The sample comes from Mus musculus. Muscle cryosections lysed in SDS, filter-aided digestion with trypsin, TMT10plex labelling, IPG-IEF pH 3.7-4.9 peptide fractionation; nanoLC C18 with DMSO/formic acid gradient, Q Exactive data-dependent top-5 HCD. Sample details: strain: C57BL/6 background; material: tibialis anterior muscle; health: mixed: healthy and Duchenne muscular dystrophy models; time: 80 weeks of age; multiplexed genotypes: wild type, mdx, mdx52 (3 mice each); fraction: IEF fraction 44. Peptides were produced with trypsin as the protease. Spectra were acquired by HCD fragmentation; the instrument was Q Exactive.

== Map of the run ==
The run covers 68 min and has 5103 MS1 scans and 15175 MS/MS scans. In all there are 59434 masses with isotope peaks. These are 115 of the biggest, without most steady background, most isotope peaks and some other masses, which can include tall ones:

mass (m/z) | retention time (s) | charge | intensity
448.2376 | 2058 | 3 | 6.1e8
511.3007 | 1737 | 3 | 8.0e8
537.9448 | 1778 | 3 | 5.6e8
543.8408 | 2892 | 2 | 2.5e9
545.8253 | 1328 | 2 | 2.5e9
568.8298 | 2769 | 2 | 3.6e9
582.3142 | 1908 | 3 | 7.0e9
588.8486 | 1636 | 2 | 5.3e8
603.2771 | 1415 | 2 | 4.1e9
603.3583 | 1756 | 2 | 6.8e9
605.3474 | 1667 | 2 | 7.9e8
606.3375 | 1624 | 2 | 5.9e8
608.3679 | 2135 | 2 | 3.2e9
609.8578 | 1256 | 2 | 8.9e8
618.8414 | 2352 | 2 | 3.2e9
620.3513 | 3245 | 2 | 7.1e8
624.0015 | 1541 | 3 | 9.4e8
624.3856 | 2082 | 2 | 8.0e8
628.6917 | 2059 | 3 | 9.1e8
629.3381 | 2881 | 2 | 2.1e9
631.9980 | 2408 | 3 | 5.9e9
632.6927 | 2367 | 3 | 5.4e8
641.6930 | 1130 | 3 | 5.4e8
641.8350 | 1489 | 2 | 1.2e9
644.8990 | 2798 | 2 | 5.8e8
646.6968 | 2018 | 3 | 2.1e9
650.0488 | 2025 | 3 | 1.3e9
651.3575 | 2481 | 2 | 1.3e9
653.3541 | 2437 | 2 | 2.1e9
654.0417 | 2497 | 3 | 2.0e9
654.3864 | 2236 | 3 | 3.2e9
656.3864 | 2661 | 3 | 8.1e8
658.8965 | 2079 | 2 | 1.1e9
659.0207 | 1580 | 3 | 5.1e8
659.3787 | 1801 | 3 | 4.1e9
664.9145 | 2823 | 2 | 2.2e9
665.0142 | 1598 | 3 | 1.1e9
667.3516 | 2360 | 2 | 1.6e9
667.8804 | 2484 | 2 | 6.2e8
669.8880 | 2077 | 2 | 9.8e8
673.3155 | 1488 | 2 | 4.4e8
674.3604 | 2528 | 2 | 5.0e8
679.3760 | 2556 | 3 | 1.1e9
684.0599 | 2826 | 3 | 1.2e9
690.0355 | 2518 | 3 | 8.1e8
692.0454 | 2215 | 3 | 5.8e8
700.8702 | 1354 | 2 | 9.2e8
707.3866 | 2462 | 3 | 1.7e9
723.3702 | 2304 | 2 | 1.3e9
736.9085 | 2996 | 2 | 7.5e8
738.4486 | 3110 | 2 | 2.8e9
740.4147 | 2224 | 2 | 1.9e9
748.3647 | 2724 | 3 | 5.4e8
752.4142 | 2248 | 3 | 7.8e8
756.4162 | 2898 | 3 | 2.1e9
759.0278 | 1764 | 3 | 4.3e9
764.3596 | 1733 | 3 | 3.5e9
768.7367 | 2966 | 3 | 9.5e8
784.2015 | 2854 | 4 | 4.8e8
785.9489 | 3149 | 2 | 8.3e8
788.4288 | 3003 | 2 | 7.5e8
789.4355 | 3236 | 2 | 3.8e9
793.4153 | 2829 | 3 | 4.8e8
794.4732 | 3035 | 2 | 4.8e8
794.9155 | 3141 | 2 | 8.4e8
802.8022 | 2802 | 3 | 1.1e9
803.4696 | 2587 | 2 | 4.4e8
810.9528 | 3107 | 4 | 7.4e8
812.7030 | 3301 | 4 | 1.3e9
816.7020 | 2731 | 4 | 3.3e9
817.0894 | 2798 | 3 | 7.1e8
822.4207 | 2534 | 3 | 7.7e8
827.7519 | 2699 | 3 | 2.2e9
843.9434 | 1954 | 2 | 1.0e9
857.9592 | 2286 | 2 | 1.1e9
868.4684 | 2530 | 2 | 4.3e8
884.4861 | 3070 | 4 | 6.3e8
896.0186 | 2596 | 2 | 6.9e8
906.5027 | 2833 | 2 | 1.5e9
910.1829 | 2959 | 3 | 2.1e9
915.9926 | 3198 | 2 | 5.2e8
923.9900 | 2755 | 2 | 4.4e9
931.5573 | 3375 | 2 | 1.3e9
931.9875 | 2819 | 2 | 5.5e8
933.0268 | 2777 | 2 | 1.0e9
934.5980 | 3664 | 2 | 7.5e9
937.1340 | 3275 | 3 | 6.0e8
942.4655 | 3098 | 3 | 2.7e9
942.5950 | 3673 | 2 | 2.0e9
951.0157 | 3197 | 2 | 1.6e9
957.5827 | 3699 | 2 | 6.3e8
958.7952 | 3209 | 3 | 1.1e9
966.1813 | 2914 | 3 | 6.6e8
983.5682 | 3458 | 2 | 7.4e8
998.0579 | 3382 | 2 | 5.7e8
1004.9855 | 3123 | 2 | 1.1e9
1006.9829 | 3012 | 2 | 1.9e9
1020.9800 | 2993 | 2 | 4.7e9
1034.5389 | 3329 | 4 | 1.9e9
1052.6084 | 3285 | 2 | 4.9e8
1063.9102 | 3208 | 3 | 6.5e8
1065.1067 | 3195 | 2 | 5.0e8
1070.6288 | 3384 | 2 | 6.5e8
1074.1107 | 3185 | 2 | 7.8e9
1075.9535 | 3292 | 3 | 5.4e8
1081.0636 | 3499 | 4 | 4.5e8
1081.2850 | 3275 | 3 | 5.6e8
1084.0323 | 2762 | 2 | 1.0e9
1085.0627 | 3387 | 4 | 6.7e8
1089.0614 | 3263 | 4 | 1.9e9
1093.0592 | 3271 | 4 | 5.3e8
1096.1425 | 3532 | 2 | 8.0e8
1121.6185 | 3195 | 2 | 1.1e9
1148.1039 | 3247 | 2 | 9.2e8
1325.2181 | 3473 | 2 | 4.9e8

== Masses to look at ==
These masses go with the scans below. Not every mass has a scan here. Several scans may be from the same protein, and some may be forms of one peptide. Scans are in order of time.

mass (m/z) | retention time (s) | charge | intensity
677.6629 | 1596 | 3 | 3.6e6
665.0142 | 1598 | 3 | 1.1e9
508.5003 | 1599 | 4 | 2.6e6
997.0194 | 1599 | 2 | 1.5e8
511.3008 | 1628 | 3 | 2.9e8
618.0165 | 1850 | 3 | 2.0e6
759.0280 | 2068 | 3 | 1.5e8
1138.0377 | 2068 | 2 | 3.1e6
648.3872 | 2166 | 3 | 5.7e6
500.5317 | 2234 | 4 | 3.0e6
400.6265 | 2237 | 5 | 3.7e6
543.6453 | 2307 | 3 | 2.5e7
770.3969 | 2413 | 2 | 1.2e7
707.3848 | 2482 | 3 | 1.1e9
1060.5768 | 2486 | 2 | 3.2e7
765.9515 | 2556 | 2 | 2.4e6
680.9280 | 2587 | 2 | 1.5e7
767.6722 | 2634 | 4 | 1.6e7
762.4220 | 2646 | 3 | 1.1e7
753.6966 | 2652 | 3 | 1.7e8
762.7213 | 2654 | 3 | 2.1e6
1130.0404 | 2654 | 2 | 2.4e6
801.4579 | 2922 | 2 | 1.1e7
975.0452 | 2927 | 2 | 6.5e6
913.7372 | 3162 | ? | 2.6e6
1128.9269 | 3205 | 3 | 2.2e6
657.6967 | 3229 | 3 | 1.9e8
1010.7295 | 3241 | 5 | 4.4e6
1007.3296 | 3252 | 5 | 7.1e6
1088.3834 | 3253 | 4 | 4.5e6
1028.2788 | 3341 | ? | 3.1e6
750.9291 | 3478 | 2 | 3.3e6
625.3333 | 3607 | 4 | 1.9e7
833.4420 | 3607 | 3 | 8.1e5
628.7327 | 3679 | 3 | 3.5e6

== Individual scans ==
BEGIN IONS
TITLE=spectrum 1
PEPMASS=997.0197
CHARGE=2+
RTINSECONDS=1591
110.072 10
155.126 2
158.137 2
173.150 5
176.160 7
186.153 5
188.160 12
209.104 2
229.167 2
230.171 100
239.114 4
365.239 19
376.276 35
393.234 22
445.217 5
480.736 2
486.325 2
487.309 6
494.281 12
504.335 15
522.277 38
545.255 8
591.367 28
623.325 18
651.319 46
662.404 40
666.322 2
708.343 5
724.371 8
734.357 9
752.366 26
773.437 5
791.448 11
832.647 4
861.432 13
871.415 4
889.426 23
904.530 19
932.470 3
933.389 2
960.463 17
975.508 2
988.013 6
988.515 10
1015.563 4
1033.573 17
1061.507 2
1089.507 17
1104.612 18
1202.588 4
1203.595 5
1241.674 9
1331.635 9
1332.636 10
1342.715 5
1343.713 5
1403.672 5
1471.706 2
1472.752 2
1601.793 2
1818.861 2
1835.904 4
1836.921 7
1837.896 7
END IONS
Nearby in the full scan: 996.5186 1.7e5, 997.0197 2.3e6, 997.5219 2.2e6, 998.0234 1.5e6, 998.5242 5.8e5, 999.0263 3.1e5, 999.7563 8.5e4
Potential peptides:
1. [TMT6plex]-YEETHAELEASQK[TMT6plex] | almost certain
Fragment matches: whole tag at 230.171, b3 at 651.319, y4 at 662.404, b2 at 522.277, y1 at 376.276, y3 at 591.367, b4 at 752.366, b5 at 889.426, b1 at 393.234, a1 at 365.239, y6 at 904.530, a3 at 623.325, y8 at 1104.612, b6 at 960.463, b7 at 1089.507, y7 at 1033.573, y2 at 504.335, a5 at 861.432, a2 at 494.281, y5 at 791.448, precursor-H2O^2+ 13C at 988.515, imm. H at 110.072, b9 13C at 1332.636, b9 at 1331.635, b4-H2O at 734.357, y9 at 1241.674, a4 at 724.371, b7^2+ at 545.255, precursor-H2O^2+ at 988.013, y2-NH3 at 487.309, b8 13C at 1203.595, y10 13C at 1343.713, y5-H2O at 773.437, y10 at 1342.715, b8 at 1202.588, y7-H2O at 1015.563, b5-H2O at 871.415, internal-TH at 239.114, a6 at 932.470, internal-HA at 209.104, b9^2+ at 666.322, b6^2+ at 480.736, a7 at 1061.507, y2-H2O at 486.325

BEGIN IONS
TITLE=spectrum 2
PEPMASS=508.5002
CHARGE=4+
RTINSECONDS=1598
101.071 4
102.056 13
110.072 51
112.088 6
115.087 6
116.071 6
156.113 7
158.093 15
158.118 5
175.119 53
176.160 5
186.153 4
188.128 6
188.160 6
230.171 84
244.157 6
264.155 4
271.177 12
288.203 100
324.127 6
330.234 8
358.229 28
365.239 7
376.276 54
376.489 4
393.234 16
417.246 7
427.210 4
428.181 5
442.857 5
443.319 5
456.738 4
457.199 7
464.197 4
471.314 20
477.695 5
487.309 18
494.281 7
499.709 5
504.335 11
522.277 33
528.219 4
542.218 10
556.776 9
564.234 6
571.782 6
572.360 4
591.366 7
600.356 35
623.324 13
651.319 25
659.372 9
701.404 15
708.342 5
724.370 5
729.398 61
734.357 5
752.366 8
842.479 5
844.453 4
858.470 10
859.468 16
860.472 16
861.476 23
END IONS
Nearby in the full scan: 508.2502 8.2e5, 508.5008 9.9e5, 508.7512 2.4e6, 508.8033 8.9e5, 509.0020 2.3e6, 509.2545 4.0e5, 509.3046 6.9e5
Against scan 1, the neutral mass is about 37.95 Da heavier. Recurring here: scan 1's b1, b2, b3, b4, y1, y2 and y3. Moved by the same mass, divided by the ion's charge: scan 1's b7^2+ to 564.234.
Potential peptides:
1. [TMT6plex]-YEETHAELEASQK[TMT6plex] with a calcium ion in place of two protons (+37.947 Da) (unlocalised) | highly likely
Fragment matches: whole tag at 230.171, y1 at 376.276, imm. H at 110.072, b2 at 522.277, b3 at 651.319, y2-NH3 at 487.309, b1 at 393.234, imm. E at 102.056, a3 at 623.324, y2 at 504.335, b4 at 752.366, y3 at 591.366, a2 at 494.281, a1 at 365.239, b7^2+ at 564.234, y8^2+ at 571.782, y2-NH3^2+ at 244.157, b4-H2O at 734.357, a4 at 724.370, imm. Q at 101.071, y9^3+ at 427.210

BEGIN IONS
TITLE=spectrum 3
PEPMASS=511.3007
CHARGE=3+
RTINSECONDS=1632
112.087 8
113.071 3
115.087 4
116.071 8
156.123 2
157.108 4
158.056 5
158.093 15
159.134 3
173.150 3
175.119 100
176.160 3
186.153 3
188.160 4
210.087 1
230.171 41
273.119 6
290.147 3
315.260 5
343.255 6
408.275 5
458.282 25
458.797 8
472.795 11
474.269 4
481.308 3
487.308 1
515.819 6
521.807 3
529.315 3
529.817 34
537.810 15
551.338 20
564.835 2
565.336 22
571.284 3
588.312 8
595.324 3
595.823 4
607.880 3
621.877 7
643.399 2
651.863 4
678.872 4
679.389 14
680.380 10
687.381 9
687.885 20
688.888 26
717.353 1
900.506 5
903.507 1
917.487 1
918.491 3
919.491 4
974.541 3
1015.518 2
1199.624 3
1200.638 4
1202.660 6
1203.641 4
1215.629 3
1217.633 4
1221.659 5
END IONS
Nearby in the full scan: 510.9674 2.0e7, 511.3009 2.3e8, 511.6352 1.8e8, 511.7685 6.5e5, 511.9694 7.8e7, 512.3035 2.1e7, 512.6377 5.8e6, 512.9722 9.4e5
Potential peptides:
1. [TMT6plex]-LDK[TMT6plex]ENAIDR | about even
2. [TMT6plex]-LDK[TMT6plex]ENALDR | about even
Fragment matches, assuming the first: y1 at 175.119, whole tag at 230.171, b5^2+ at 529.817, b2 at 458.282, b6^2+ at 565.336, y1-NH3 at 158.093, y7^2+ at 537.810, b8^2+ at 679.389, b4^2+ at 472.795, y5 at 588.312, imm. R-NH3 at 112.087, b7^2+ at 621.877, b1 at 343.255, y2-NH3 at 273.119, a1 at 315.260, b3^2+ at 408.275, y4 at 474.269, y8^2+ 13C at 595.823, y1-H2O at 157.108, y8^2+ at 595.324, y5-NH3 at 571.284, y2 at 290.147, y6 at 717.353, internal-K[TMT6plex]E at 487.308

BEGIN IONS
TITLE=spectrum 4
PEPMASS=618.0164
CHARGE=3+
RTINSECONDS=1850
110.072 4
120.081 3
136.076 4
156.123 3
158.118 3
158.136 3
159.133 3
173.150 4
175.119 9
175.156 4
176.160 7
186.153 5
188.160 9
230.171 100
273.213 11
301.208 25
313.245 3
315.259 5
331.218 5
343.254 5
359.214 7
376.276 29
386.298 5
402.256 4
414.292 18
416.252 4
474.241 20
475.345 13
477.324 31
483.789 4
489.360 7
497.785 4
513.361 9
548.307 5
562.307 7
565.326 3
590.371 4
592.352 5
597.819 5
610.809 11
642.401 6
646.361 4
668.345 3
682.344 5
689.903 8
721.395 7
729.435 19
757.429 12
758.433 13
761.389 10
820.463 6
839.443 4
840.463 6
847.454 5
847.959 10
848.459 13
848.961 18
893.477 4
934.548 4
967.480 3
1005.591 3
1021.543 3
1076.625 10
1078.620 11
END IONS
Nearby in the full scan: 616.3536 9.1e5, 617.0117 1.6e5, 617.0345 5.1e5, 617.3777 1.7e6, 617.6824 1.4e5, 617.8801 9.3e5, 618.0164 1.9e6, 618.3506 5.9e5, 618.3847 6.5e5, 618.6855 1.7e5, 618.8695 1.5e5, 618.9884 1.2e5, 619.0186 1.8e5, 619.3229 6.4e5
Potential peptides:
1. [TMT6plex]-EDK[TMT6plex]YEE[Dehydrated]EIK[TMT6plex] | about even
2. [TMT6plex]-EDK[TMT6plex]YEEE[Dehydrated]IK[TMT6plex] | about even
Fragment matches, assuming the first: whole tag at 230.171, y1 at 376.276, b2 at 474.241, y4 at 729.435, y7^2+ at 689.903, b5^2+ at 562.307, b1 at 359.214, y2 at 489.360, y5-H2O at 840.463, a1 at 331.218, b7^2+ at 682.344, b4^2+ at 497.785, imm. Y at 136.076, b3^2+ at 416.252, y6 at 1021.543

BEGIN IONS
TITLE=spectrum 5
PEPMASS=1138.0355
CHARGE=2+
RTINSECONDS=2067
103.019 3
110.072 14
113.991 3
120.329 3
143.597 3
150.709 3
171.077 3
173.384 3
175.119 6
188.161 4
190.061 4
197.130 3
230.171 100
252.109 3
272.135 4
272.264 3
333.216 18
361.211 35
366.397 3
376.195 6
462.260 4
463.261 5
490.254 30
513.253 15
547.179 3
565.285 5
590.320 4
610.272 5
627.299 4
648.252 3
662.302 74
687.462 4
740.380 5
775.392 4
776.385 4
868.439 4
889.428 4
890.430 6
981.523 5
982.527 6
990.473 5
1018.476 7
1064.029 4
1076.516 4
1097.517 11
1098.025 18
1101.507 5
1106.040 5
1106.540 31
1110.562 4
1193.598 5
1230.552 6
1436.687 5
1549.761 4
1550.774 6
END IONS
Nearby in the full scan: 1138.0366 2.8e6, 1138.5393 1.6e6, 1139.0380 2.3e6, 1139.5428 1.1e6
Potential peptides:
1. [TMT6plex]-MEGDLNEM[Oxidation]EIQLNHSNR | almost certain
Fragment matches: whole tag at 230.171, b4 at 662.302, b1 at 361.211, b2 at 490.254, a1 at 333.216, y4 at 513.253, imm. H at 110.072, b7 at 1018.476, y3 at 376.195, y1 at 175.119, y8 13C at 982.527, b9-CH4SO at 1230.552, b8-CH4SO at 1101.507, y6 at 740.380, y10-CH4SO at 1193.598, precursor-CH4SO^2+ at 1106.040, y8 at 981.523, y5-NH3 at 610.272, a7 at 990.473, y12-CH4SO at 1436.687, y7 at 868.439, b5 at 775.392, a2 at 462.260, y2-NH3 at 272.135, y5 at 627.299, y9 at 1110.562, b6 at 889.428, internal-NH at 252.109

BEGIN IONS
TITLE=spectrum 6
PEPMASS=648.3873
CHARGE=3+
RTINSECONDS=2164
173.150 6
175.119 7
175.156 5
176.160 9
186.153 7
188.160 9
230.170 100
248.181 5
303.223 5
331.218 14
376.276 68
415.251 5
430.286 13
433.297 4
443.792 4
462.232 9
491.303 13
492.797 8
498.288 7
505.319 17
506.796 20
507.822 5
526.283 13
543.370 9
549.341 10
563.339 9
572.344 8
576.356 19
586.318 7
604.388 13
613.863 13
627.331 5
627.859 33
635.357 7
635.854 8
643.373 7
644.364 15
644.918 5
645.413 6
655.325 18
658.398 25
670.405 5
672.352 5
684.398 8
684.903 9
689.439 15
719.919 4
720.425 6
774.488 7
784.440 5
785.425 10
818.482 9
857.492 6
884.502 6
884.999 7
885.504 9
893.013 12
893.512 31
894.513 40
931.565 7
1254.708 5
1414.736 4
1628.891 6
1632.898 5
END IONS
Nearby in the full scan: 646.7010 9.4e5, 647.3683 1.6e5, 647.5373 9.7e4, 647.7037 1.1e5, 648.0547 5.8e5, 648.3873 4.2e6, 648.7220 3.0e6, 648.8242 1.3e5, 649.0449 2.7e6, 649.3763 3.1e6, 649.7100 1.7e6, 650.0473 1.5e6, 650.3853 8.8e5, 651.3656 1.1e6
Potential peptides:
1. [TMT6plex]-D[Dehydrated]AQEK[TMT6plex]LELAEK[TMT6plex] | highly likely
Fragment matches: whole tag at 230.170, y1 at 376.276, b7^2+ at 627.859, b5^2+ at 506.796, y3 at 576.356, b4 at 655.325, y2 at 505.319, y4 at 689.439, b3 at 526.283, y5 at 818.482, b6^2+ at 563.339, b8^2+ 13C at 684.903, b8^2+ at 684.398, y6 at 931.565, a3 at 498.288, y7^2+ 13C at 645.413, b9^2+ 13C at 720.425, b7 at 1254.708, a4 at 627.331, b10^2+ at 784.440, y7^2+ at 644.918, b9^2+ at 719.919

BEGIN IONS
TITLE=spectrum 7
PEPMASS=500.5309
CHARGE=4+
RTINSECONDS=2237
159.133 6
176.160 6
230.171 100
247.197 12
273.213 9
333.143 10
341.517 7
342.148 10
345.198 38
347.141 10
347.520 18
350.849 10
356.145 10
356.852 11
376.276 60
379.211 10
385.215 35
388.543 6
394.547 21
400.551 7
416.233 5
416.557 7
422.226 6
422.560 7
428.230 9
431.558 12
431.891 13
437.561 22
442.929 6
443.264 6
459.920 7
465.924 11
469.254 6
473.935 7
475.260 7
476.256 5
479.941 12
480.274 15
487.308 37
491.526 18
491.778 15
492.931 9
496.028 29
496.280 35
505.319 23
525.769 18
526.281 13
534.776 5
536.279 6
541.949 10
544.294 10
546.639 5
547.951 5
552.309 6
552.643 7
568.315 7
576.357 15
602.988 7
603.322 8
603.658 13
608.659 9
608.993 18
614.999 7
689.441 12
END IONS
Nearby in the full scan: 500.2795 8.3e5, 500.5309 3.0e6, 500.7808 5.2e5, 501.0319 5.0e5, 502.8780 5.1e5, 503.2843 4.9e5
Compared with scan 6, the neutral mass is about 55.95 Da heavier. Recurring here: that scan's y1, y2, y3 and y4.
Potential peptides:
1. [TMT6plex]-DAQEK[TMT6plex]LELAEK[TMT6plex] + a calcium ion in place of two protons (+37.947 Da) (site open) | highly likely
Fragment matches: whole tag at 230.171, y1 at 376.276, b1 at 345.198, y2-H2O at 487.308, precursor-NH3^4+ at 496.280, precursor-H2O^4+ at 496.028, y2 at 505.319, y3 at 576.357, b3-H2O at 526.281, y4 at 689.441, b3 at 544.294, y10^3+ 13C at 552.643, y7^3+ 13C at 443.264, y10^3+ at 552.309, y7^3+ at 442.929, y6-H2O^2+ at 476.256, b2 at 416.233

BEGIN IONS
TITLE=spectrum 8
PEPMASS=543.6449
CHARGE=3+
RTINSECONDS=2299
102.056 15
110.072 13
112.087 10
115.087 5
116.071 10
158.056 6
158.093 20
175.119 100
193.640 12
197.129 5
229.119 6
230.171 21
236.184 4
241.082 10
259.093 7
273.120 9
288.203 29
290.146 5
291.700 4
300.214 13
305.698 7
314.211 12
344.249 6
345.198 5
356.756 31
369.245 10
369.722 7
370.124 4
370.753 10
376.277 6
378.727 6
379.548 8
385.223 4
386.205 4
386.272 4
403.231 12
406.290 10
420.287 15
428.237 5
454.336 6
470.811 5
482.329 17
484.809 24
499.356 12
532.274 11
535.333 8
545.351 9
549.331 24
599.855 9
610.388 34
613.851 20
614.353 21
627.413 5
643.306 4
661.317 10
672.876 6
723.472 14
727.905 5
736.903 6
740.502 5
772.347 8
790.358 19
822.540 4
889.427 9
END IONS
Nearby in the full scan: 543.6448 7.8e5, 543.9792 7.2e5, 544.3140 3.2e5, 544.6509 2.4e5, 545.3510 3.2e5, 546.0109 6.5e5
Potential peptides:
1. [TMT6plex]-RIQLVEEELDR | almost certain
Fragment matches: y1 at 175.119, b3-NH3 at 610.388, b7^2+ at 549.331, b6^2+ at 484.809, whole tag at 230.171, b8^2+ 13C at 614.353, b8^2+ at 613.851, y1-NH3 at 158.093, y6 at 790.358, b2-NH3 at 482.329, imm. E at 102.056, b5^2+ at 420.287, b4-NH3 at 723.472, y3 at 403.231, b3^2+ at 314.211, b2 at 499.356, b1^2+ at 193.640, y4 at 532.274, imm. R-NH3 at 112.087, y5 at 661.317, internal-EE-H2O at 241.082, b4^2+ at 370.753, y2-NH3 at 273.120, y7 at 889.427, y6-H2O at 772.347, internal-EE at 259.093, b3-NH3^2+ at 305.698, internal-VE at 229.119, b10^2+ at 727.905, b3 at 627.413, y2 at 290.146, b4 at 740.502, y5-H2O at 643.306, b1 at 386.272, y3-NH3 at 386.205, y3-H2O at 385.223, b5-NH3 at 822.540

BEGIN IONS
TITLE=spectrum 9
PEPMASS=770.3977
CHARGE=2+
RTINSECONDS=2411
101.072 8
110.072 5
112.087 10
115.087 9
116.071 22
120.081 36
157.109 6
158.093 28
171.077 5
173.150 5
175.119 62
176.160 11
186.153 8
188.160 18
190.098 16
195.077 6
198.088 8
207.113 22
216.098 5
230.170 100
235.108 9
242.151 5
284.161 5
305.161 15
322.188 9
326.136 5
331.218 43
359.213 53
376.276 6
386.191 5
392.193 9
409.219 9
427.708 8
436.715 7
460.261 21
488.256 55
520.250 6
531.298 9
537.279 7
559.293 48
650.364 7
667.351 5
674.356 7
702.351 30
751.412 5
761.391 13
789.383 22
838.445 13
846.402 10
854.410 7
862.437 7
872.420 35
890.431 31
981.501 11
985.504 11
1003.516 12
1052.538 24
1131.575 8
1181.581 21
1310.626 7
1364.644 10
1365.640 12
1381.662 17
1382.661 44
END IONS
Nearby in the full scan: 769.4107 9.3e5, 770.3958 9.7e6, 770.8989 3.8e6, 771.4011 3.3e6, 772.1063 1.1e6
Potential peptides:
1. [TMT6plex]-EEAE[Methyl]STLQSFR | highly likely
Fragment matches: whole tag at 230.170, y1 at 175.119, b2 at 488.256, b1 at 359.213, b3 at 559.293, a1 at 331.218, imm. F at 120.081, b6-H2O at 872.420, b6 at 890.431, b4 at 702.351, y1-NH3 at 158.093, y9 at 1052.538, b5 at 789.383, internal-SF-CO at 207.113, a2 at 460.261, y10 at 1181.581, y2-NH3 at 305.161, precursor-H2O^2+ at 761.391, y7 at 838.445, b7 at 1003.516, b7-H2O at 985.504, y8 at 981.501, imm. R-NH3 at 112.087, y2 at 322.188, y3 at 409.219, a3 at 531.298, y3-NH3 at 392.193, internal-SF at 235.108, imm. Q at 101.072, b8 at 1131.575, internal-QS-H2O at 198.088, a6 at 862.437, a4 at 674.356, y5 at 650.364, y4 at 537.279, y4-NH3 at 520.250, y1-H2O at 157.109, internal-LQ at 242.151, internal-QS at 216.098, y6 at 751.412

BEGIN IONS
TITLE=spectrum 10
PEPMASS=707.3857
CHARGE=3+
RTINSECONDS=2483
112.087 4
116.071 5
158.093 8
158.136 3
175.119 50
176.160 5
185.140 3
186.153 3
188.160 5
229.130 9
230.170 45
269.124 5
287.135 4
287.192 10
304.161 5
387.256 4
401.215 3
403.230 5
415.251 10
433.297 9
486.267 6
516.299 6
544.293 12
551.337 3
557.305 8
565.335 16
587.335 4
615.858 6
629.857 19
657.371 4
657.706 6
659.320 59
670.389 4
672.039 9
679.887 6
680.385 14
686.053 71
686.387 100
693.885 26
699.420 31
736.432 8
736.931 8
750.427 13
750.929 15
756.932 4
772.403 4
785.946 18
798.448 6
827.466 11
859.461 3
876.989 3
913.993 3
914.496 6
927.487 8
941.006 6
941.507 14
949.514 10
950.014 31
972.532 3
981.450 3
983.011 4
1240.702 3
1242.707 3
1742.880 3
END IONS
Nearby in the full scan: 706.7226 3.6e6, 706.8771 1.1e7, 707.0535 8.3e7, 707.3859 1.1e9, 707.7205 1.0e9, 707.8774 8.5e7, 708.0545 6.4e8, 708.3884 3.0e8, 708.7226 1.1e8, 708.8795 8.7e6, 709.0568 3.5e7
Potential peptides:
1. [TMT6plex]-GQEDLK[TMT6plex]EQLAM[Oxidation]VER | almost certain
Fragment matches: precursor-CH4SO^3+ 13C at 686.387, precursor-CH4SO^3+ at 686.053, b4 at 659.320, y1 at 175.119, whole tag at 230.170, b8^2+ at 693.885, b7^2+ at 629.857, b10^2+ at 785.946, b6^2+ at 565.335, b9^2+ 13C at 750.929, b9^2+ at 750.427, b3 at 544.293, b2 at 415.251, b1 at 287.192, y5-CH4SO at 557.305, y8-CH4SO at 927.487, y1-NH3 at 158.093, y7-CH4SO at 798.448, a3 at 516.299, y4-CH4SO at 486.267, y3 at 403.230, y2 at 304.161, imm. R-NH3 at 112.087, a2 at 387.256, y6-CH4SO at 670.389, y2-NH3 at 287.135, b5 at 772.403, b11^2+ at 859.461, b7-H2O at 1240.702

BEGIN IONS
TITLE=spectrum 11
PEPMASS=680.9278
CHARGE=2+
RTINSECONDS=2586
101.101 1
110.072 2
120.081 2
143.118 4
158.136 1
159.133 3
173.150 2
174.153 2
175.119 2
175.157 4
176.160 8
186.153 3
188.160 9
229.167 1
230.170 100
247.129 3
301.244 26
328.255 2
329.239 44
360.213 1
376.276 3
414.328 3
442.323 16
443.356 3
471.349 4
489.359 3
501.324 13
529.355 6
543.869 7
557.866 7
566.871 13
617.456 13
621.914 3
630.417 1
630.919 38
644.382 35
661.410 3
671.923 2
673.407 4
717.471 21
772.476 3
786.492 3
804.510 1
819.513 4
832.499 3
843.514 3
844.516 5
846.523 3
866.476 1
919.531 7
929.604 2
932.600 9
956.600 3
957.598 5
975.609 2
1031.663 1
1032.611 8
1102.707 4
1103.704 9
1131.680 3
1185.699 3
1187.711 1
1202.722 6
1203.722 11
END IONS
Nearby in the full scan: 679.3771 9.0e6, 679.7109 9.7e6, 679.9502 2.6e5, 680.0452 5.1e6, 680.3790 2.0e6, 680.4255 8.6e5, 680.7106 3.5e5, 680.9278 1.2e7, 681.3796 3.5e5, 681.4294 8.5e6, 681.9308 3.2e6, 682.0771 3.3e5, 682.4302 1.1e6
Potential peptides:
1. [TMT6plex]-VLSDK[Succinyl]LK[TMT6plex] | highly likely
Fragment matches: whole tag at 230.170, b1 at 329.239, b4 at 644.382, a1 at 301.244, y3 at 717.471, b2 at 442.323, y6 at 1032.611, y5 at 919.531, b3 at 529.355, y2-H2O at 471.349, y2 at 489.359, a2 at 414.328, y1 at 376.276, y4 at 832.499, precursor-H2O^2+ at 671.923

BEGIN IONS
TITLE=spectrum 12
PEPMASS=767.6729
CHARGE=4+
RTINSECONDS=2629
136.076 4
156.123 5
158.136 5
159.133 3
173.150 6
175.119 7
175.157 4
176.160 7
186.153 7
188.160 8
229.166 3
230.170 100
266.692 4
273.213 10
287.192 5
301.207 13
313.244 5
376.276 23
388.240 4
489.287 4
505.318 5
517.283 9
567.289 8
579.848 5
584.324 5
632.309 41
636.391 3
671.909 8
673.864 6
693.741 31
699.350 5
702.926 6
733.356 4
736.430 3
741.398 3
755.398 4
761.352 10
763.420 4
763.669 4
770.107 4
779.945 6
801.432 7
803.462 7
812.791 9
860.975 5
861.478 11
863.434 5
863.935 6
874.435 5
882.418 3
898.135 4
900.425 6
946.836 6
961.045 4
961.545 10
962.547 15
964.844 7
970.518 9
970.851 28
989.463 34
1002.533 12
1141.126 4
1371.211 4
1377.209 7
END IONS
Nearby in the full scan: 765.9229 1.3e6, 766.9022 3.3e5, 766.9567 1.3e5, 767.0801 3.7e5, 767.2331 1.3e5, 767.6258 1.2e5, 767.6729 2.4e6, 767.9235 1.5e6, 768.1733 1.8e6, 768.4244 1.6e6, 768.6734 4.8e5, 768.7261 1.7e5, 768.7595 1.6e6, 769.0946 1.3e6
Potential peptides:
1. [TMT6plex]-GTEDELDK[TMT6plex]YSEALK[TMT6plex]D[Dehydrated]AQEK[TMT6plex] | highly likely
Fragment matches: whole tag at 230.170, b4 at 632.309, b7 at 989.463, y12^3+ at 693.741, y1 at 376.276, y11^2+ at 861.478, b5 at 761.352, y15^3+ at 812.791, b3 at 517.283, y8^2+ at 671.909, y5 at 801.432, b8^2+ at 673.864, b11^2+ 13C at 863.935, y10^2+ at 779.945, b11^2+ at 863.434, b1 at 287.192, b6 at 874.435, y2 at 505.318, y6^2+ at 579.848, imm. Y at 136.076, precursor-NH3^4+ 13C at 763.669, b2 at 388.240, precursor-NH3^4+ at 763.420, b9^2+ at 755.398, a3 at 489.287, b18^3+ at 898.135, a5 at 733.356, y9^2+ at 736.430, y7^2+ at 636.391

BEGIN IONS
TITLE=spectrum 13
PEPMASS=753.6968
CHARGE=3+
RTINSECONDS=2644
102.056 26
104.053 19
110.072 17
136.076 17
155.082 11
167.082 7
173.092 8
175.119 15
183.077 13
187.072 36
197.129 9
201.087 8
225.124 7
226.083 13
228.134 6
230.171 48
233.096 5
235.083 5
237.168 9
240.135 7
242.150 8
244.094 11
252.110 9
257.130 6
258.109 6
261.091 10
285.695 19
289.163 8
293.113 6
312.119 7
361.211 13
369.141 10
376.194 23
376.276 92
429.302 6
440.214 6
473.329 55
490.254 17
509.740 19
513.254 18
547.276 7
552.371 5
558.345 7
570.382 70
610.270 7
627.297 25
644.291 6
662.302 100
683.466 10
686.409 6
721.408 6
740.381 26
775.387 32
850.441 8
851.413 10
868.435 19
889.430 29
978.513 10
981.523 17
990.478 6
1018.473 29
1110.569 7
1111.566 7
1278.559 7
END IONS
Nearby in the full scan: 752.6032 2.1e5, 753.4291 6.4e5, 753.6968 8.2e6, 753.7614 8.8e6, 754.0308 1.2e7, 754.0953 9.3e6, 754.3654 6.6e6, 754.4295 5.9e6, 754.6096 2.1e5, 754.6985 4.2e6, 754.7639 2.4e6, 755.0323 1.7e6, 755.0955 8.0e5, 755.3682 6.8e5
Against scan 5, the neutral mass is about 15.99 Da lighter. Recurring here: scan 5's y1, y3, y4, y5, y6, y7, y8 and y9.
Potential peptides:
1. [TMT6plex]-MEGDLNEMEIQLNHSNR | almost certain
Fragment matches: b4 at 662.302, whole tag at 230.171, internal-EG at 187.072, b5 at 775.387, b6 at 889.430, b7 at 1018.473, imm. E at 102.056, y6 at 740.381, y5 at 627.297, y3 at 376.194, imm. M at 104.053, y7 at 868.435, y4 at 513.254, b2 at 490.254, imm. H at 110.072, y8 at 981.523, y1 at 175.119, b1 at 361.211, internal-NE-H2O at 226.083, internal-NE at 244.094, y7-NH3 at 851.413, internal-EM at 261.091, internal-NH at 252.110, internal-IQ at 242.150, y2 at 289.163, y5-NH3 at 610.270, b9 at 1278.559, y9 13C at 1111.566, b3 at 547.276, y9 at 1110.569, a7 at 990.478, internal-LN at 228.134, y4^2+ at 257.130, b4-H2O at 644.291, internal-EM-CO at 233.096

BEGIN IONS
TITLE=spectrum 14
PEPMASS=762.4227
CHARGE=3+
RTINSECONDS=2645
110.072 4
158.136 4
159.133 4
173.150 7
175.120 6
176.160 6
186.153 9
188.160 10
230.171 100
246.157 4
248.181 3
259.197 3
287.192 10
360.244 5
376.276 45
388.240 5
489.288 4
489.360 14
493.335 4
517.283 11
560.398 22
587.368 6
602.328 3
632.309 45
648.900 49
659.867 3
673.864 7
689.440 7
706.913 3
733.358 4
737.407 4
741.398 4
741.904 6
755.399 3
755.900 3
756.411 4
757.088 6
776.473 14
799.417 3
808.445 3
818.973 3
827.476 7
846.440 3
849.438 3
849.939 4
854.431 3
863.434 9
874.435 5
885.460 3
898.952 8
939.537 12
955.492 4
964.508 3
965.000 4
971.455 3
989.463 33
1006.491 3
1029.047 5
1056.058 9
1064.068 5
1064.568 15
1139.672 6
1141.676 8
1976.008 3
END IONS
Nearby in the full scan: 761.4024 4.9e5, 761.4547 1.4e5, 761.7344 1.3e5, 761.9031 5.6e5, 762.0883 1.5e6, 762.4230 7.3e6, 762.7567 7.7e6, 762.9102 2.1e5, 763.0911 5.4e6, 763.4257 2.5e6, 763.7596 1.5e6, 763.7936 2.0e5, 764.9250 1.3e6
Against scan 12, the neutral mass is about 782.42 Da lighter. The peaks in common include scan 12's b3, b4, b6, b7, b8^2+, b9^2+, b11^2+ and y1.
Potential peptides:
1. [TMT6plex]-GTEDELDK[TMT6plex]YSEALK[TMT6plex] | almost certain
Fragment matches: whole tag at 230.171, y7^2+ at 648.900, y1 at 376.276, b4 at 632.309, b7 at 989.463, y3 at 560.398, y2 at 489.360, y5 at 776.473, y6 at 939.537, b3 at 517.283, b1 at 287.192, b11^2+ at 863.434, b12^2+ at 898.952, b8^2+ at 673.864, y10^2+ at 827.476, y4 at 689.440, b2 at 388.240, a2 at 360.244, b6 at 874.435, internal-K[TMT6plex]YSE at 737.407, precursor-H2O^3+ at 756.411, b13^2+ at 955.492, a3 at 489.288, b9^2+ 13C at 755.900, a1 at 259.197, b9^2+ at 755.399, b7-H2O at 971.455, b11-H2O^2+ at 854.431, a6 at 846.440

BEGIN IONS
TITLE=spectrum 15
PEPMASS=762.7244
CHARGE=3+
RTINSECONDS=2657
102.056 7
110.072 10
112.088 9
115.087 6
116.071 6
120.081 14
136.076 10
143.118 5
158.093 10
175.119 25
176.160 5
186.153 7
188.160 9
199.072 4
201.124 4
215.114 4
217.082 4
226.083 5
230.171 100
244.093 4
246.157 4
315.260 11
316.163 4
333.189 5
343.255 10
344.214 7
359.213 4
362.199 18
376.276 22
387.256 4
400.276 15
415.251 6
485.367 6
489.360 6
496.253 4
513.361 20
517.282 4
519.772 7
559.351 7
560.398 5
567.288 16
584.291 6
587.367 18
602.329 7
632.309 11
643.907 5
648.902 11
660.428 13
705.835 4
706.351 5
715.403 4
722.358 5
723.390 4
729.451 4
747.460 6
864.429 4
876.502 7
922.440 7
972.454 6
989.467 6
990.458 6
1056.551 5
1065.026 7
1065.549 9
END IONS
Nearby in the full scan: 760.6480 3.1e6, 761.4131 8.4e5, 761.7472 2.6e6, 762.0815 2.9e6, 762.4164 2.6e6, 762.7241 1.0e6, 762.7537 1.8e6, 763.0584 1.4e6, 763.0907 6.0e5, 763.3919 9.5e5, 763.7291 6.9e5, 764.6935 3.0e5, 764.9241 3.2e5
Potential peptides:
1. [TMT6plex]-IGIFSENEEVTDRAYTGR | almost certain
Fragment matches: whole tag at 230.171, y1 at 175.119, b3 at 513.361, y6^2+ at 362.199, y5 at 567.288, b2 at 400.276, imm. F at 120.081, b4 at 660.428, a1 at 315.260, b1 at 343.255, imm. Y at 136.076, y1-NH3 at 158.093, imm. R-NH3 at 112.088, y8-NH3 at 922.440, y9^2+ at 519.772, b6 at 876.502, imm. E at 102.056, a3 at 485.367, y17^2+ at 972.454, y10^2+ at 584.291, b5 at 747.460, internal-EN-H2O at 226.083, y3 at 333.189, internal-EN at 244.093, internal-SE at 217.082, y12^2+ at 705.835, y4 at 496.253, internal-VT at 201.124, b5-H2O at 729.451, y6 at 723.390, internal-SE-H2O at 199.072, y3-NH3 at 316.163, y2-NH3 at 215.114
Likely interfering peptide: [TMT6plex]-GTEDELDK[TMT6plex]YSEALK[TMT6plex], 3+, precursor 762.42. Ions: y1 at 376.276, y2 at 489.360, b3 at 517.282, y3 at 560.398, b4 at 632.309, b7 at 989.467

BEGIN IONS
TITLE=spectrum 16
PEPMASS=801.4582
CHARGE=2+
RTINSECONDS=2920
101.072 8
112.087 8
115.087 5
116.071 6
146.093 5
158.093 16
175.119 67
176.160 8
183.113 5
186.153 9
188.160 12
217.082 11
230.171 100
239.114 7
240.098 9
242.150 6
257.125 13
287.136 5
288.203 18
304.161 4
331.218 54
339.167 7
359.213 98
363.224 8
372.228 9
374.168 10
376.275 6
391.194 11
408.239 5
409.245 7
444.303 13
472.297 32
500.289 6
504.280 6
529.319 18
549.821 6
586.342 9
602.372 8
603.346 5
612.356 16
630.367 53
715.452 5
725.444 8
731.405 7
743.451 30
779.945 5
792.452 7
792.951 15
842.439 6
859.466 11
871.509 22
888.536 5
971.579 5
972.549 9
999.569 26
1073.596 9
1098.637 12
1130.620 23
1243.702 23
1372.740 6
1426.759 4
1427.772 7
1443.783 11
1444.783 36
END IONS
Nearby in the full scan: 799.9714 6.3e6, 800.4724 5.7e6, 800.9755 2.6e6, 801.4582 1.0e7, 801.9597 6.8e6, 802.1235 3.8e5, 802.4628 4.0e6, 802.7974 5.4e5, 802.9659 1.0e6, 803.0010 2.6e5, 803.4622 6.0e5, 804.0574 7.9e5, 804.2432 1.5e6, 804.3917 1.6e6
Potential peptides:
1. [TMT6plex]-ELGTIQQVISER | almost certain
Fragment matches: whole tag at 230.171, b1 at 359.213, y1 at 175.119, a1 at 331.218, b4 at 630.367, b2 at 472.297, b5 at 743.451, b7 at 999.569, y10 at 1130.620, y11 at 1243.702, b6 at 871.509, b3 at 529.319, b4-H2O at 612.356, y1-NH3 at 158.093, precursor-NH3^2+ at 792.951, internal-QQ at 257.125, a2 at 444.303, b8 at 1098.637, y7 at 859.466, y3 at 391.194, internal-SE at 217.082, y3-NH3 at 374.168, y8 at 972.549, y9 at 1073.596, a4 at 602.372, b5-H2O at 725.444, imm. R-NH3 at 112.087, imm. Q at 101.072, y6 at 731.405, precursor-H2O^2+ at 792.452, y7-NH3 at 842.439, internal-IQ at 242.150, y4 at 504.280, a7 at 971.579, a5 at 715.452, y5 at 603.346, y2-NH3 at 287.136, y2 at 304.161

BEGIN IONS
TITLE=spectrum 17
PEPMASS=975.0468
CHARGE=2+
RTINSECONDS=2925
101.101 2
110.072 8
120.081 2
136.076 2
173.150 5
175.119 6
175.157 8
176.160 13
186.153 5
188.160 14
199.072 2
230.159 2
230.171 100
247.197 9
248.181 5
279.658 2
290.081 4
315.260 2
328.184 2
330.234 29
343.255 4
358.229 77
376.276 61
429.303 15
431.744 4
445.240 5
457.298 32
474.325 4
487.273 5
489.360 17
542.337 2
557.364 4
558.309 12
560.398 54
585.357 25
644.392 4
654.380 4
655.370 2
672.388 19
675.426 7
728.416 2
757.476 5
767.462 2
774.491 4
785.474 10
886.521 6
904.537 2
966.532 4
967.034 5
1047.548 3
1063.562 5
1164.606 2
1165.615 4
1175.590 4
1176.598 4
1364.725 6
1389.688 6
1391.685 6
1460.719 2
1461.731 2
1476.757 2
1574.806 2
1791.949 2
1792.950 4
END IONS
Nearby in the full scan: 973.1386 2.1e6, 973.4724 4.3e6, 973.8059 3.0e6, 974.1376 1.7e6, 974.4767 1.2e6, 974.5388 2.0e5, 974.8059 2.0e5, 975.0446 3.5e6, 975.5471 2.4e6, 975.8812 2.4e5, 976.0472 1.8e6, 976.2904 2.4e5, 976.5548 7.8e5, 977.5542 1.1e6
Potential peptides:
1. [TMT6plex]-QVQSLTC[Carbamidomethyl]EVDALK[TMT6plex] | almost certain
Fragment matches: whole tag at 230.171, b1 at 358.229, y1 at 376.276, y3 at 560.398, b2 at 457.298, a1 at 330.234, b3 at 585.357, b4 at 672.388, y2 at 489.360, a2 at 429.303, b5 at 785.474, y4 at 675.426, b6 at 886.521, y10 at 1364.725, b10 at 1389.688, precursor-NH3^2+ 13C at 967.034, a5 at 757.476, y7 at 1063.562, b4-H2O at 654.380, a3 at 557.364, b8 13C at 1176.598, b8 at 1175.590, a4 at 644.392, internal-C[Carbamidomethyl]E at 290.081, y5 at 774.491, precursor-NH3^2+ at 966.532, b11 13C at 1461.731, b11 at 1460.719, y8 at 1164.606, b5-H2O at 767.462

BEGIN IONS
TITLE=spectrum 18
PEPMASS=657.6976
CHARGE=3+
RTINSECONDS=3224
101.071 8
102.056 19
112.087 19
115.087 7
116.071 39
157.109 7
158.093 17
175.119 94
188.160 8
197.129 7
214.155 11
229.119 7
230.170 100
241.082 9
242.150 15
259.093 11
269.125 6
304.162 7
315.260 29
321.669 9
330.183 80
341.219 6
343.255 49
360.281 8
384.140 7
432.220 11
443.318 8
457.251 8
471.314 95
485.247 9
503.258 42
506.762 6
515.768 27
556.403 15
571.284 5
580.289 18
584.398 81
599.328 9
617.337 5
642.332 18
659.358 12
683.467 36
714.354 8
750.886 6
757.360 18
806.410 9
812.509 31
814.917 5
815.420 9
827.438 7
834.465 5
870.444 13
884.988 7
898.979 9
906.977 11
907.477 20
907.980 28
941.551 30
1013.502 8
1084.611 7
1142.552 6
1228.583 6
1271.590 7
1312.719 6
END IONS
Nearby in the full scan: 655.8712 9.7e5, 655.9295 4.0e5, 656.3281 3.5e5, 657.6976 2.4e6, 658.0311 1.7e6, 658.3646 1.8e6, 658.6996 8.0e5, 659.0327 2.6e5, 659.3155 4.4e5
Potential peptides:
1. [TMT6plex]-IQLVEEE[Methyl]LDRAQER | highly likely
Fragment matches: whole tag at 230.170, b2 at 471.314, y1 at 175.119, b3 at 584.398, y5^2+ at 330.183, b1 at 343.255, y4 at 503.258, b4 at 683.467, b5 at 812.509, b6 at 941.551, a1 at 315.260, y8^2+ at 515.768, imm. E at 102.056, imm. R-NH3 at 112.087, y6-NH3 at 757.360, y9^2+ at 580.289, y5-NH3 at 642.332, y1-NH3 at 158.093, a3 at 556.403, internal-QL at 242.150, y7-NH3 at 870.444, y5 at 659.358, internal-QL-CO at 214.155, internal-EE at 259.093, y3 at 432.220, y4-H2O at 485.247, internal-EE-H2O at 241.082, y13^2+ 13C at 815.420, y5-NH3^2+ at 321.669, b13^2+ at 898.979, y13-NH3^2+ at 806.410, y8-NH3 at 1013.502, imm. Q at 101.071, a2 at 443.318, b7 at 1084.611, internal-VE at 229.119, y2 at 304.162, y10-NH3 at 1271.590, y1-H2O at 157.109, b9 at 1312.719, internal-QLV at 341.219, y8-H2O^2+ at 506.762, y12^2+ at 750.886, y9-NH3 at 1142.552, y13^2+ at 814.917, b12^2+ at 834.465, y9-H2O^2+ at 571.284

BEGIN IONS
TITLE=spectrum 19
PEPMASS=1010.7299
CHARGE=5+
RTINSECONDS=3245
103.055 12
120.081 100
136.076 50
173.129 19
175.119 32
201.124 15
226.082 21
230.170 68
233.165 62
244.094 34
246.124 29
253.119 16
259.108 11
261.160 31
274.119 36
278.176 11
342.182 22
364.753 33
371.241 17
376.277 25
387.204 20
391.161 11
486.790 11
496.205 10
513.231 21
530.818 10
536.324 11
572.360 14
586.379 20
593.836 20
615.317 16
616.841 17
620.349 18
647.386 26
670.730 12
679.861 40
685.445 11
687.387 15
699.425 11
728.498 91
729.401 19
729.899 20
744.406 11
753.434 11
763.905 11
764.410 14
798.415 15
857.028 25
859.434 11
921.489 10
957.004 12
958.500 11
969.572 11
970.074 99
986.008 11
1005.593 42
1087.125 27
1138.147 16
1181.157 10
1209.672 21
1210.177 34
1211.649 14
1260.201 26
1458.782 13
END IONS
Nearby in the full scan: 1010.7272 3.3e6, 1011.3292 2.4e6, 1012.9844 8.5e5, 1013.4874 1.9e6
Potential peptides:
1. [TMT6plex]-M[Oxidation]FIIDK[Succinyl]VDGDVC[Carbamidomethyl]SLNEFSITGSTYAPEGEVLK[TMT6plex]NDK[TMT6plex]PVR at M+2 | about even
Fragment matches: imm. F at 120.081, y13^2+ at 970.074, y4 at 728.498, whole tag at 230.170, imm. Y at 136.076, y14^2+ at 1005.593, y18^2+ 13C at 1210.177, y4^2+ at 364.753, y1 at 175.119, y15^2+ at 1087.125, y19^2+ at 1260.201, y11^2+ at 857.028, y18^2+ at 1209.672, y3 at 371.241, y14^3+ at 670.730, internal-NEF at 391.161, y17^2+ at 1181.157

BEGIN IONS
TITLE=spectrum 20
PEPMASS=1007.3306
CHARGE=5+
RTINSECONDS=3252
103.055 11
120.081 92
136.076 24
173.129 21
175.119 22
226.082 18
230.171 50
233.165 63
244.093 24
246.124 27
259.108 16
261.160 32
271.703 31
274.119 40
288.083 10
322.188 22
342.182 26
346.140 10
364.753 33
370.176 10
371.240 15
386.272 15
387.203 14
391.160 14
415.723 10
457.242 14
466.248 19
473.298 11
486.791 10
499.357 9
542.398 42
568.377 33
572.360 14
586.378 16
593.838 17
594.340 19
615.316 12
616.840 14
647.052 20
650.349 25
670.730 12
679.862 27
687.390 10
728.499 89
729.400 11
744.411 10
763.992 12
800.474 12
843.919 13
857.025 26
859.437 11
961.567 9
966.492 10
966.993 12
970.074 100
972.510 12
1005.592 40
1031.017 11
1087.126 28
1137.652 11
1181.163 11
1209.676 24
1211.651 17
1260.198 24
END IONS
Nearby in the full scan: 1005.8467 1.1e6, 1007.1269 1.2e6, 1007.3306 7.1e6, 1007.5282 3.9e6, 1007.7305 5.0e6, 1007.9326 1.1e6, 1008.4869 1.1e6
Potential peptides:
1. [TMT6plex]-MFIIDK[Succinyl]VDGDVC[Carbamidomethyl]SLNEFSITGSTYAPEGEVLK[TMT6plex]NDK[TMT6plex]PVR at M+1 | about even
Fragment matches: y13^2+ at 970.074, imm. F at 120.081, y4 at 728.499, internal-FI-CO at 233.165, whole tag at 230.171, y14^2+ at 1005.592, y4^2+ at 364.753, internal-FI at 261.160, y15^2+ at 1087.126, y11^2+ at 857.025, y18^2+ at 1209.676, y19^2+ at 1260.198, internal-NE at 244.093, imm. Y at 136.076, y1 at 175.119, y13^3+ at 647.052, internal-NE-H2O at 226.082, y3 at 371.240, internal-NEF at 391.160, y9^2+ at 763.992, y14^3+ at 670.730, y17^2+ at 1181.163, y16^2+ at 1137.652, internal-DGD at 288.083, y13-NH3^2+ at 961.567

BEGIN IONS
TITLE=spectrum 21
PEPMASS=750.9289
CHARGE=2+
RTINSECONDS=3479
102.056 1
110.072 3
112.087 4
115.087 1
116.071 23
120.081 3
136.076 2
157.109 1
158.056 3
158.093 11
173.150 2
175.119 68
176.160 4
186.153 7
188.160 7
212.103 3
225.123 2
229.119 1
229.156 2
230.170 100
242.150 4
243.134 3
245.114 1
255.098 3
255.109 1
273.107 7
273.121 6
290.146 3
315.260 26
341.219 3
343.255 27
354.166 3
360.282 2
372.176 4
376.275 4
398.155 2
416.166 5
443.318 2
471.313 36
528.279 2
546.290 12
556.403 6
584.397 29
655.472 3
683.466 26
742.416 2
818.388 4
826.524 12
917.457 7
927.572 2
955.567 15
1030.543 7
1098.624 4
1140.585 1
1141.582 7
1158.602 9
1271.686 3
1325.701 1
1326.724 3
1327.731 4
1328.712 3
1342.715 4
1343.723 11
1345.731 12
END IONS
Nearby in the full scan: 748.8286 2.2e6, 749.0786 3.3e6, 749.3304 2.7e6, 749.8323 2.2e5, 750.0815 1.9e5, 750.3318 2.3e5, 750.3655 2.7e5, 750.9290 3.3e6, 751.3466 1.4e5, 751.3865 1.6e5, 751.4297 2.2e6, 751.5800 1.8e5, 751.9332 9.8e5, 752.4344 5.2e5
Relative to scan 18, this peptide measures about 470.23 Da lighter. Shared peaks include scan 18's b1, b2, b3, b4 and y1.
Potential peptides:
1. [TMT6plex]-IQLVE[Methyl]EE[Methyl]LDR | highly likely
Fragment matches: whole tag at 230.170, y1 at 175.119, b2 at 471.313, b3 at 584.397, b1 at 343.255, b4 at 683.466, a1 at 315.260, b6 at 955.567, y4 at 546.290, b5 at 826.524, y1-NH3 at 158.093, y9 at 1158.602, y7 at 917.457, internal-E[Methyl]E at 273.107, y9-NH3 at 1141.582, y8 at 1030.543, a3 at 556.403, y2-NH3 at 273.121, internal-E[Methyl]EE[Methyl] at 416.166, b7 at 1098.624, imm. R-NH3 at 112.087, y6 at 818.388, internal-QL at 242.150, internal-VE[Methyl]E at 372.176, internal-E[Methyl]E-H2O at 255.098, a4 at 655.472, internal-VE[Methyl]E-H2O at 354.166, y2 at 290.146, internal-VE[Methyl] at 243.134, internal-QLV at 341.219, internal-E[Methyl]EE[Methyl]-H2O at 398.155, y4-H2O at 528.279, a2 at 443.318, a6 at 927.572, precursor-NH3^2+ at 742.416, internal-VE[Methyl]-H2O at 225.123, y9-H2O at 1140.585, y1-H2O at 157.109, internal-E[Methyl]E-CO at 245.114, imm. E at 102.056, internal-LD at 229.119

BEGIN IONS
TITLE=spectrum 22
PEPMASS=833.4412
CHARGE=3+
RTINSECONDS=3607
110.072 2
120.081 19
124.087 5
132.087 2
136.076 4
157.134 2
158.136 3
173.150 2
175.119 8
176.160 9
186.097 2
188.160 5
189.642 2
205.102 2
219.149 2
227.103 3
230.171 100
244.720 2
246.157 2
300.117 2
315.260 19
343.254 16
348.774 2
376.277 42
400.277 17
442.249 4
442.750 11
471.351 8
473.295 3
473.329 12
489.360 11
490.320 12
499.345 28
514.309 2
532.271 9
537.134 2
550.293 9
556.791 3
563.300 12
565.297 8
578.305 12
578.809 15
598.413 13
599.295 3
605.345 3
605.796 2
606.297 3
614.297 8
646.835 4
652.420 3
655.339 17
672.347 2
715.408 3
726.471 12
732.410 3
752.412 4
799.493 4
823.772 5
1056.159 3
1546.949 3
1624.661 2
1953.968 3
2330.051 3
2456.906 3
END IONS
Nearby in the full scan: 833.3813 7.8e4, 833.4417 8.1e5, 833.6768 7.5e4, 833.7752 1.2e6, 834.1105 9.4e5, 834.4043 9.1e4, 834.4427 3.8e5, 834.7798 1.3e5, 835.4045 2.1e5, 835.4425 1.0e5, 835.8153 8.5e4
Potential peptides:
1. [TMT6plex]-IGVVQFSNDVFPEFYLK[TMT6plex] + a calcium ion in place of two protons (+37.947 Da) (site open) | highly likely
Fragment matches: whole tag at 230.171, y1 at 376.277, b3 at 499.345, a1 at 315.260, imm. F at 120.081, y8^2+ at 655.339, b2 at 400.277, b1 at 343.254, b4 at 598.413, b5 at 726.471, y2 at 489.360, y6^2+ at 532.271, a3 at 471.351, y4 at 799.493, imm. Y at 136.076, y3 at 652.420

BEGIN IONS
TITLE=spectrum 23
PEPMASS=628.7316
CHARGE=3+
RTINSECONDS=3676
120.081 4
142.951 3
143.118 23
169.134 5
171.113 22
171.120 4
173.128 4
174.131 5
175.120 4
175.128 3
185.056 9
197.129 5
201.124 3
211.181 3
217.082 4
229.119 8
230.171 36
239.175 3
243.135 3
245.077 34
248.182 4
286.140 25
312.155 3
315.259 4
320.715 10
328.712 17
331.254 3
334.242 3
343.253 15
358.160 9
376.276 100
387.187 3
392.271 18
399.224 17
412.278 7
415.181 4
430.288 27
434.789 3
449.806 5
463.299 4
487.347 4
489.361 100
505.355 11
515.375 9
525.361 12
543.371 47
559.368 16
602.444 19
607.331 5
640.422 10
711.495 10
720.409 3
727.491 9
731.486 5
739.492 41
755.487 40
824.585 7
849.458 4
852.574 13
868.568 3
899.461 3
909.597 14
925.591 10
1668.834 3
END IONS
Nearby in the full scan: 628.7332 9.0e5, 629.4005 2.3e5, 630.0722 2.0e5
Potential peptides: none found

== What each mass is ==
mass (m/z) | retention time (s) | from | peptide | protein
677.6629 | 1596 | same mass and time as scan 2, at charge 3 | [TMT6plex]-YEETHAELEASQK[TMT6plex], carrying a calcium ion in place of two protons (+37.947 Da) at an undetermined site | Myh1 (or a close relative)
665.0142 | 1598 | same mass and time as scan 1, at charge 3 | [TMT6plex]-YEETHAELEASQK[TMT6plex] | Myh1 (or a close relative)
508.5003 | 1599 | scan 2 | [TMT6plex]-YEETHAELEASQK[TMT6plex] with a calcium ion in place of two protons (+37.947 Da); the site is not settled | Myh1 (or a close relative)
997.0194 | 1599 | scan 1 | [TMT6plex]-YEETHAELEASQK[TMT6plex] | Myh1 (or a close relative)
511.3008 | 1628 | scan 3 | [TMT6plex]-LDK[TMT6plex]ENAIDR (I or L uncertain) | Tpm1 (or a close relative)
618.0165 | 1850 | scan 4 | [TMT6plex]-EDK[TMT6plex]YEE[Dehydrated]EIK[TMT6plex] (site uncertain) | Tpm1 (or a close relative)
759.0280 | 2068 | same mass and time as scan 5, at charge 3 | [TMT6plex]-MEGDLNEM[Oxidation]EIQLNHSNR | Myh1 (or a close relative)
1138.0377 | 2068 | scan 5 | [TMT6plex]-MEGDLNEM[Oxidation]EIQLNHSNR | Myh1 (or a close relative)
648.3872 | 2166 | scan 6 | [TMT6plex]-D[Dehydrated]AQEK[TMT6plex]LELAEK[TMT6plex] | Tpm1 (or a close relative)
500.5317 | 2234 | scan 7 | [TMT6plex]-DAQEK[TMT6plex]LELAEK[TMT6plex] with a calcium ion in place of two protons (+37.947 Da); the site is not settled | Tpm1 (or a close relative)
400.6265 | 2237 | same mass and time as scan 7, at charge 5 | [TMT6plex]-DAQEK[TMT6plex]LELAEK[TMT6plex], carrying a calcium ion in place of two protons (+37.947 Da) at an undetermined site | Tpm1 (or a close relative)
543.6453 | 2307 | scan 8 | [TMT6plex]-RIQLVEEELDR | Tpm1 (or a close relative)
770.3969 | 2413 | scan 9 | [TMT6plex]-EEAE[Methyl]STLQSFR | Vim
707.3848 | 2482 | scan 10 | [TMT6plex]-GQEDLK[TMT6plex]EQLAM[Oxidation]VER | Myh1 (or a close relative)
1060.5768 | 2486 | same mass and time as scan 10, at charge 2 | [TMT6plex]-GQEDLK[TMT6plex]EQLAM[Oxidation]VER | Myh1 (or a close relative)
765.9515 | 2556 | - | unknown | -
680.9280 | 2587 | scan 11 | [TMT6plex]-VLSDK[Succinyl]LK[TMT6plex] | Tpm1
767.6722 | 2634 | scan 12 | [TMT6plex]-GTEDELDK[TMT6plex]YSEALK[TMT6plex]D[Dehydrated]AQEK[TMT6plex] | Tpm1 (or a close relative)
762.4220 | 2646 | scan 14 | [TMT6plex]-GTEDELDK[TMT6plex]YSEALK[TMT6plex] | Tpm1 (or a close relative)
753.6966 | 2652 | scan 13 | [TMT6plex]-MEGDLNEMEIQLNHSNR | Myh1 (or a close relative)
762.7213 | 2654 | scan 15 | [TMT6plex]-IGIFSENEEVTDRAYTGR | Atp2a1
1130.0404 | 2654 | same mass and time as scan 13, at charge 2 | [TMT6plex]-MEGDLNEMEIQLNHSNR | Myh1 (or a close relative)
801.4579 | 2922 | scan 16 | [TMT6plex]-ELGTIQQVISER | Col6a3
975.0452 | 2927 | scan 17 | [TMT6plex]-QVQSLTC[Carbamidomethyl]EVDALK[TMT6plex] | Vim
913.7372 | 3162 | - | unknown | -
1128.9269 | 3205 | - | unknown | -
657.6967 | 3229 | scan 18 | [TMT6plex]-IQLVEEE[Methyl]LDRAQER | Tpm1 (or a close relative)
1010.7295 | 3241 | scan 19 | [TMT6plex]-M[Oxidation]FIIDK[Succinyl]VDGDVC[Carbamidomethyl]SLNEFSITGSTYAPEGEVLK[TMT6plex]NDK[TMT6plex]PVR at M+2 (only a guess) | Atp2a1, if the peptide is right
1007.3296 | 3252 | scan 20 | [TMT6plex]-MFIIDK[Succinyl]VDGDVC[Carbamidomethyl]SLNEFSITGSTYAPEGEVLK[TMT6plex]NDK[TMT6plex]PVR at M+1 (only a guess) | Atp2a1, if the peptide is right
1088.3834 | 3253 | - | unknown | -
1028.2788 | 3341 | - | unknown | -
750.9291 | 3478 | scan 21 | [TMT6plex]-IQLVE[Methyl]EE[Methyl]LDR | Tpm1 (or a close relative)
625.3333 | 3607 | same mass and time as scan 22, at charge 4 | [TMT6plex]-IGVVQFSNDVFPEFYLK[TMT6plex] with a calcium ion in place of two protons (+37.947 Da) (unlocalised) | Col6a3
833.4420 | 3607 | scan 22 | [TMT6plex]-IGVVQFSNDVFPEFYLK[TMT6plex] plus a calcium ion in place of two protons (+37.947 Da), site not determined | Col6a3
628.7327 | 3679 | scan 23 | unknown | -

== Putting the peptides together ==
- Scans 1, 2, 5, 10 and 13: 3 peptides of Myosin-1 (Myh1, Q5SX40). These scans cover residues 1467-1479, 1625-1641 and 1670-1683 of its 1942 residues. Each could also come from a close relative.
- Scans 3, 4, 6, 7, 8, 11, 12, 14, 18 and 21: 9 peptides of Tropomyosin alpha-1 chain (Tpm1, P58771). These scans cover residues 13-21, 52-76, 91-105 and 218-233 of its 284 residues. 8 of the peptides could also come from a close relative.
- Scans 9 and 17: 2 peptides of Vimentin (Vim, P20152). These scans cover residues 197-207 and 322-334 of its 466 residues.
- Scans 16 and 22: 2 peptides of Collagen alpha-3(VI) chain (Col6a3, E9PWQ3). These scans cover residues 1190-1201 and 1472-1488 of its 3284 residues.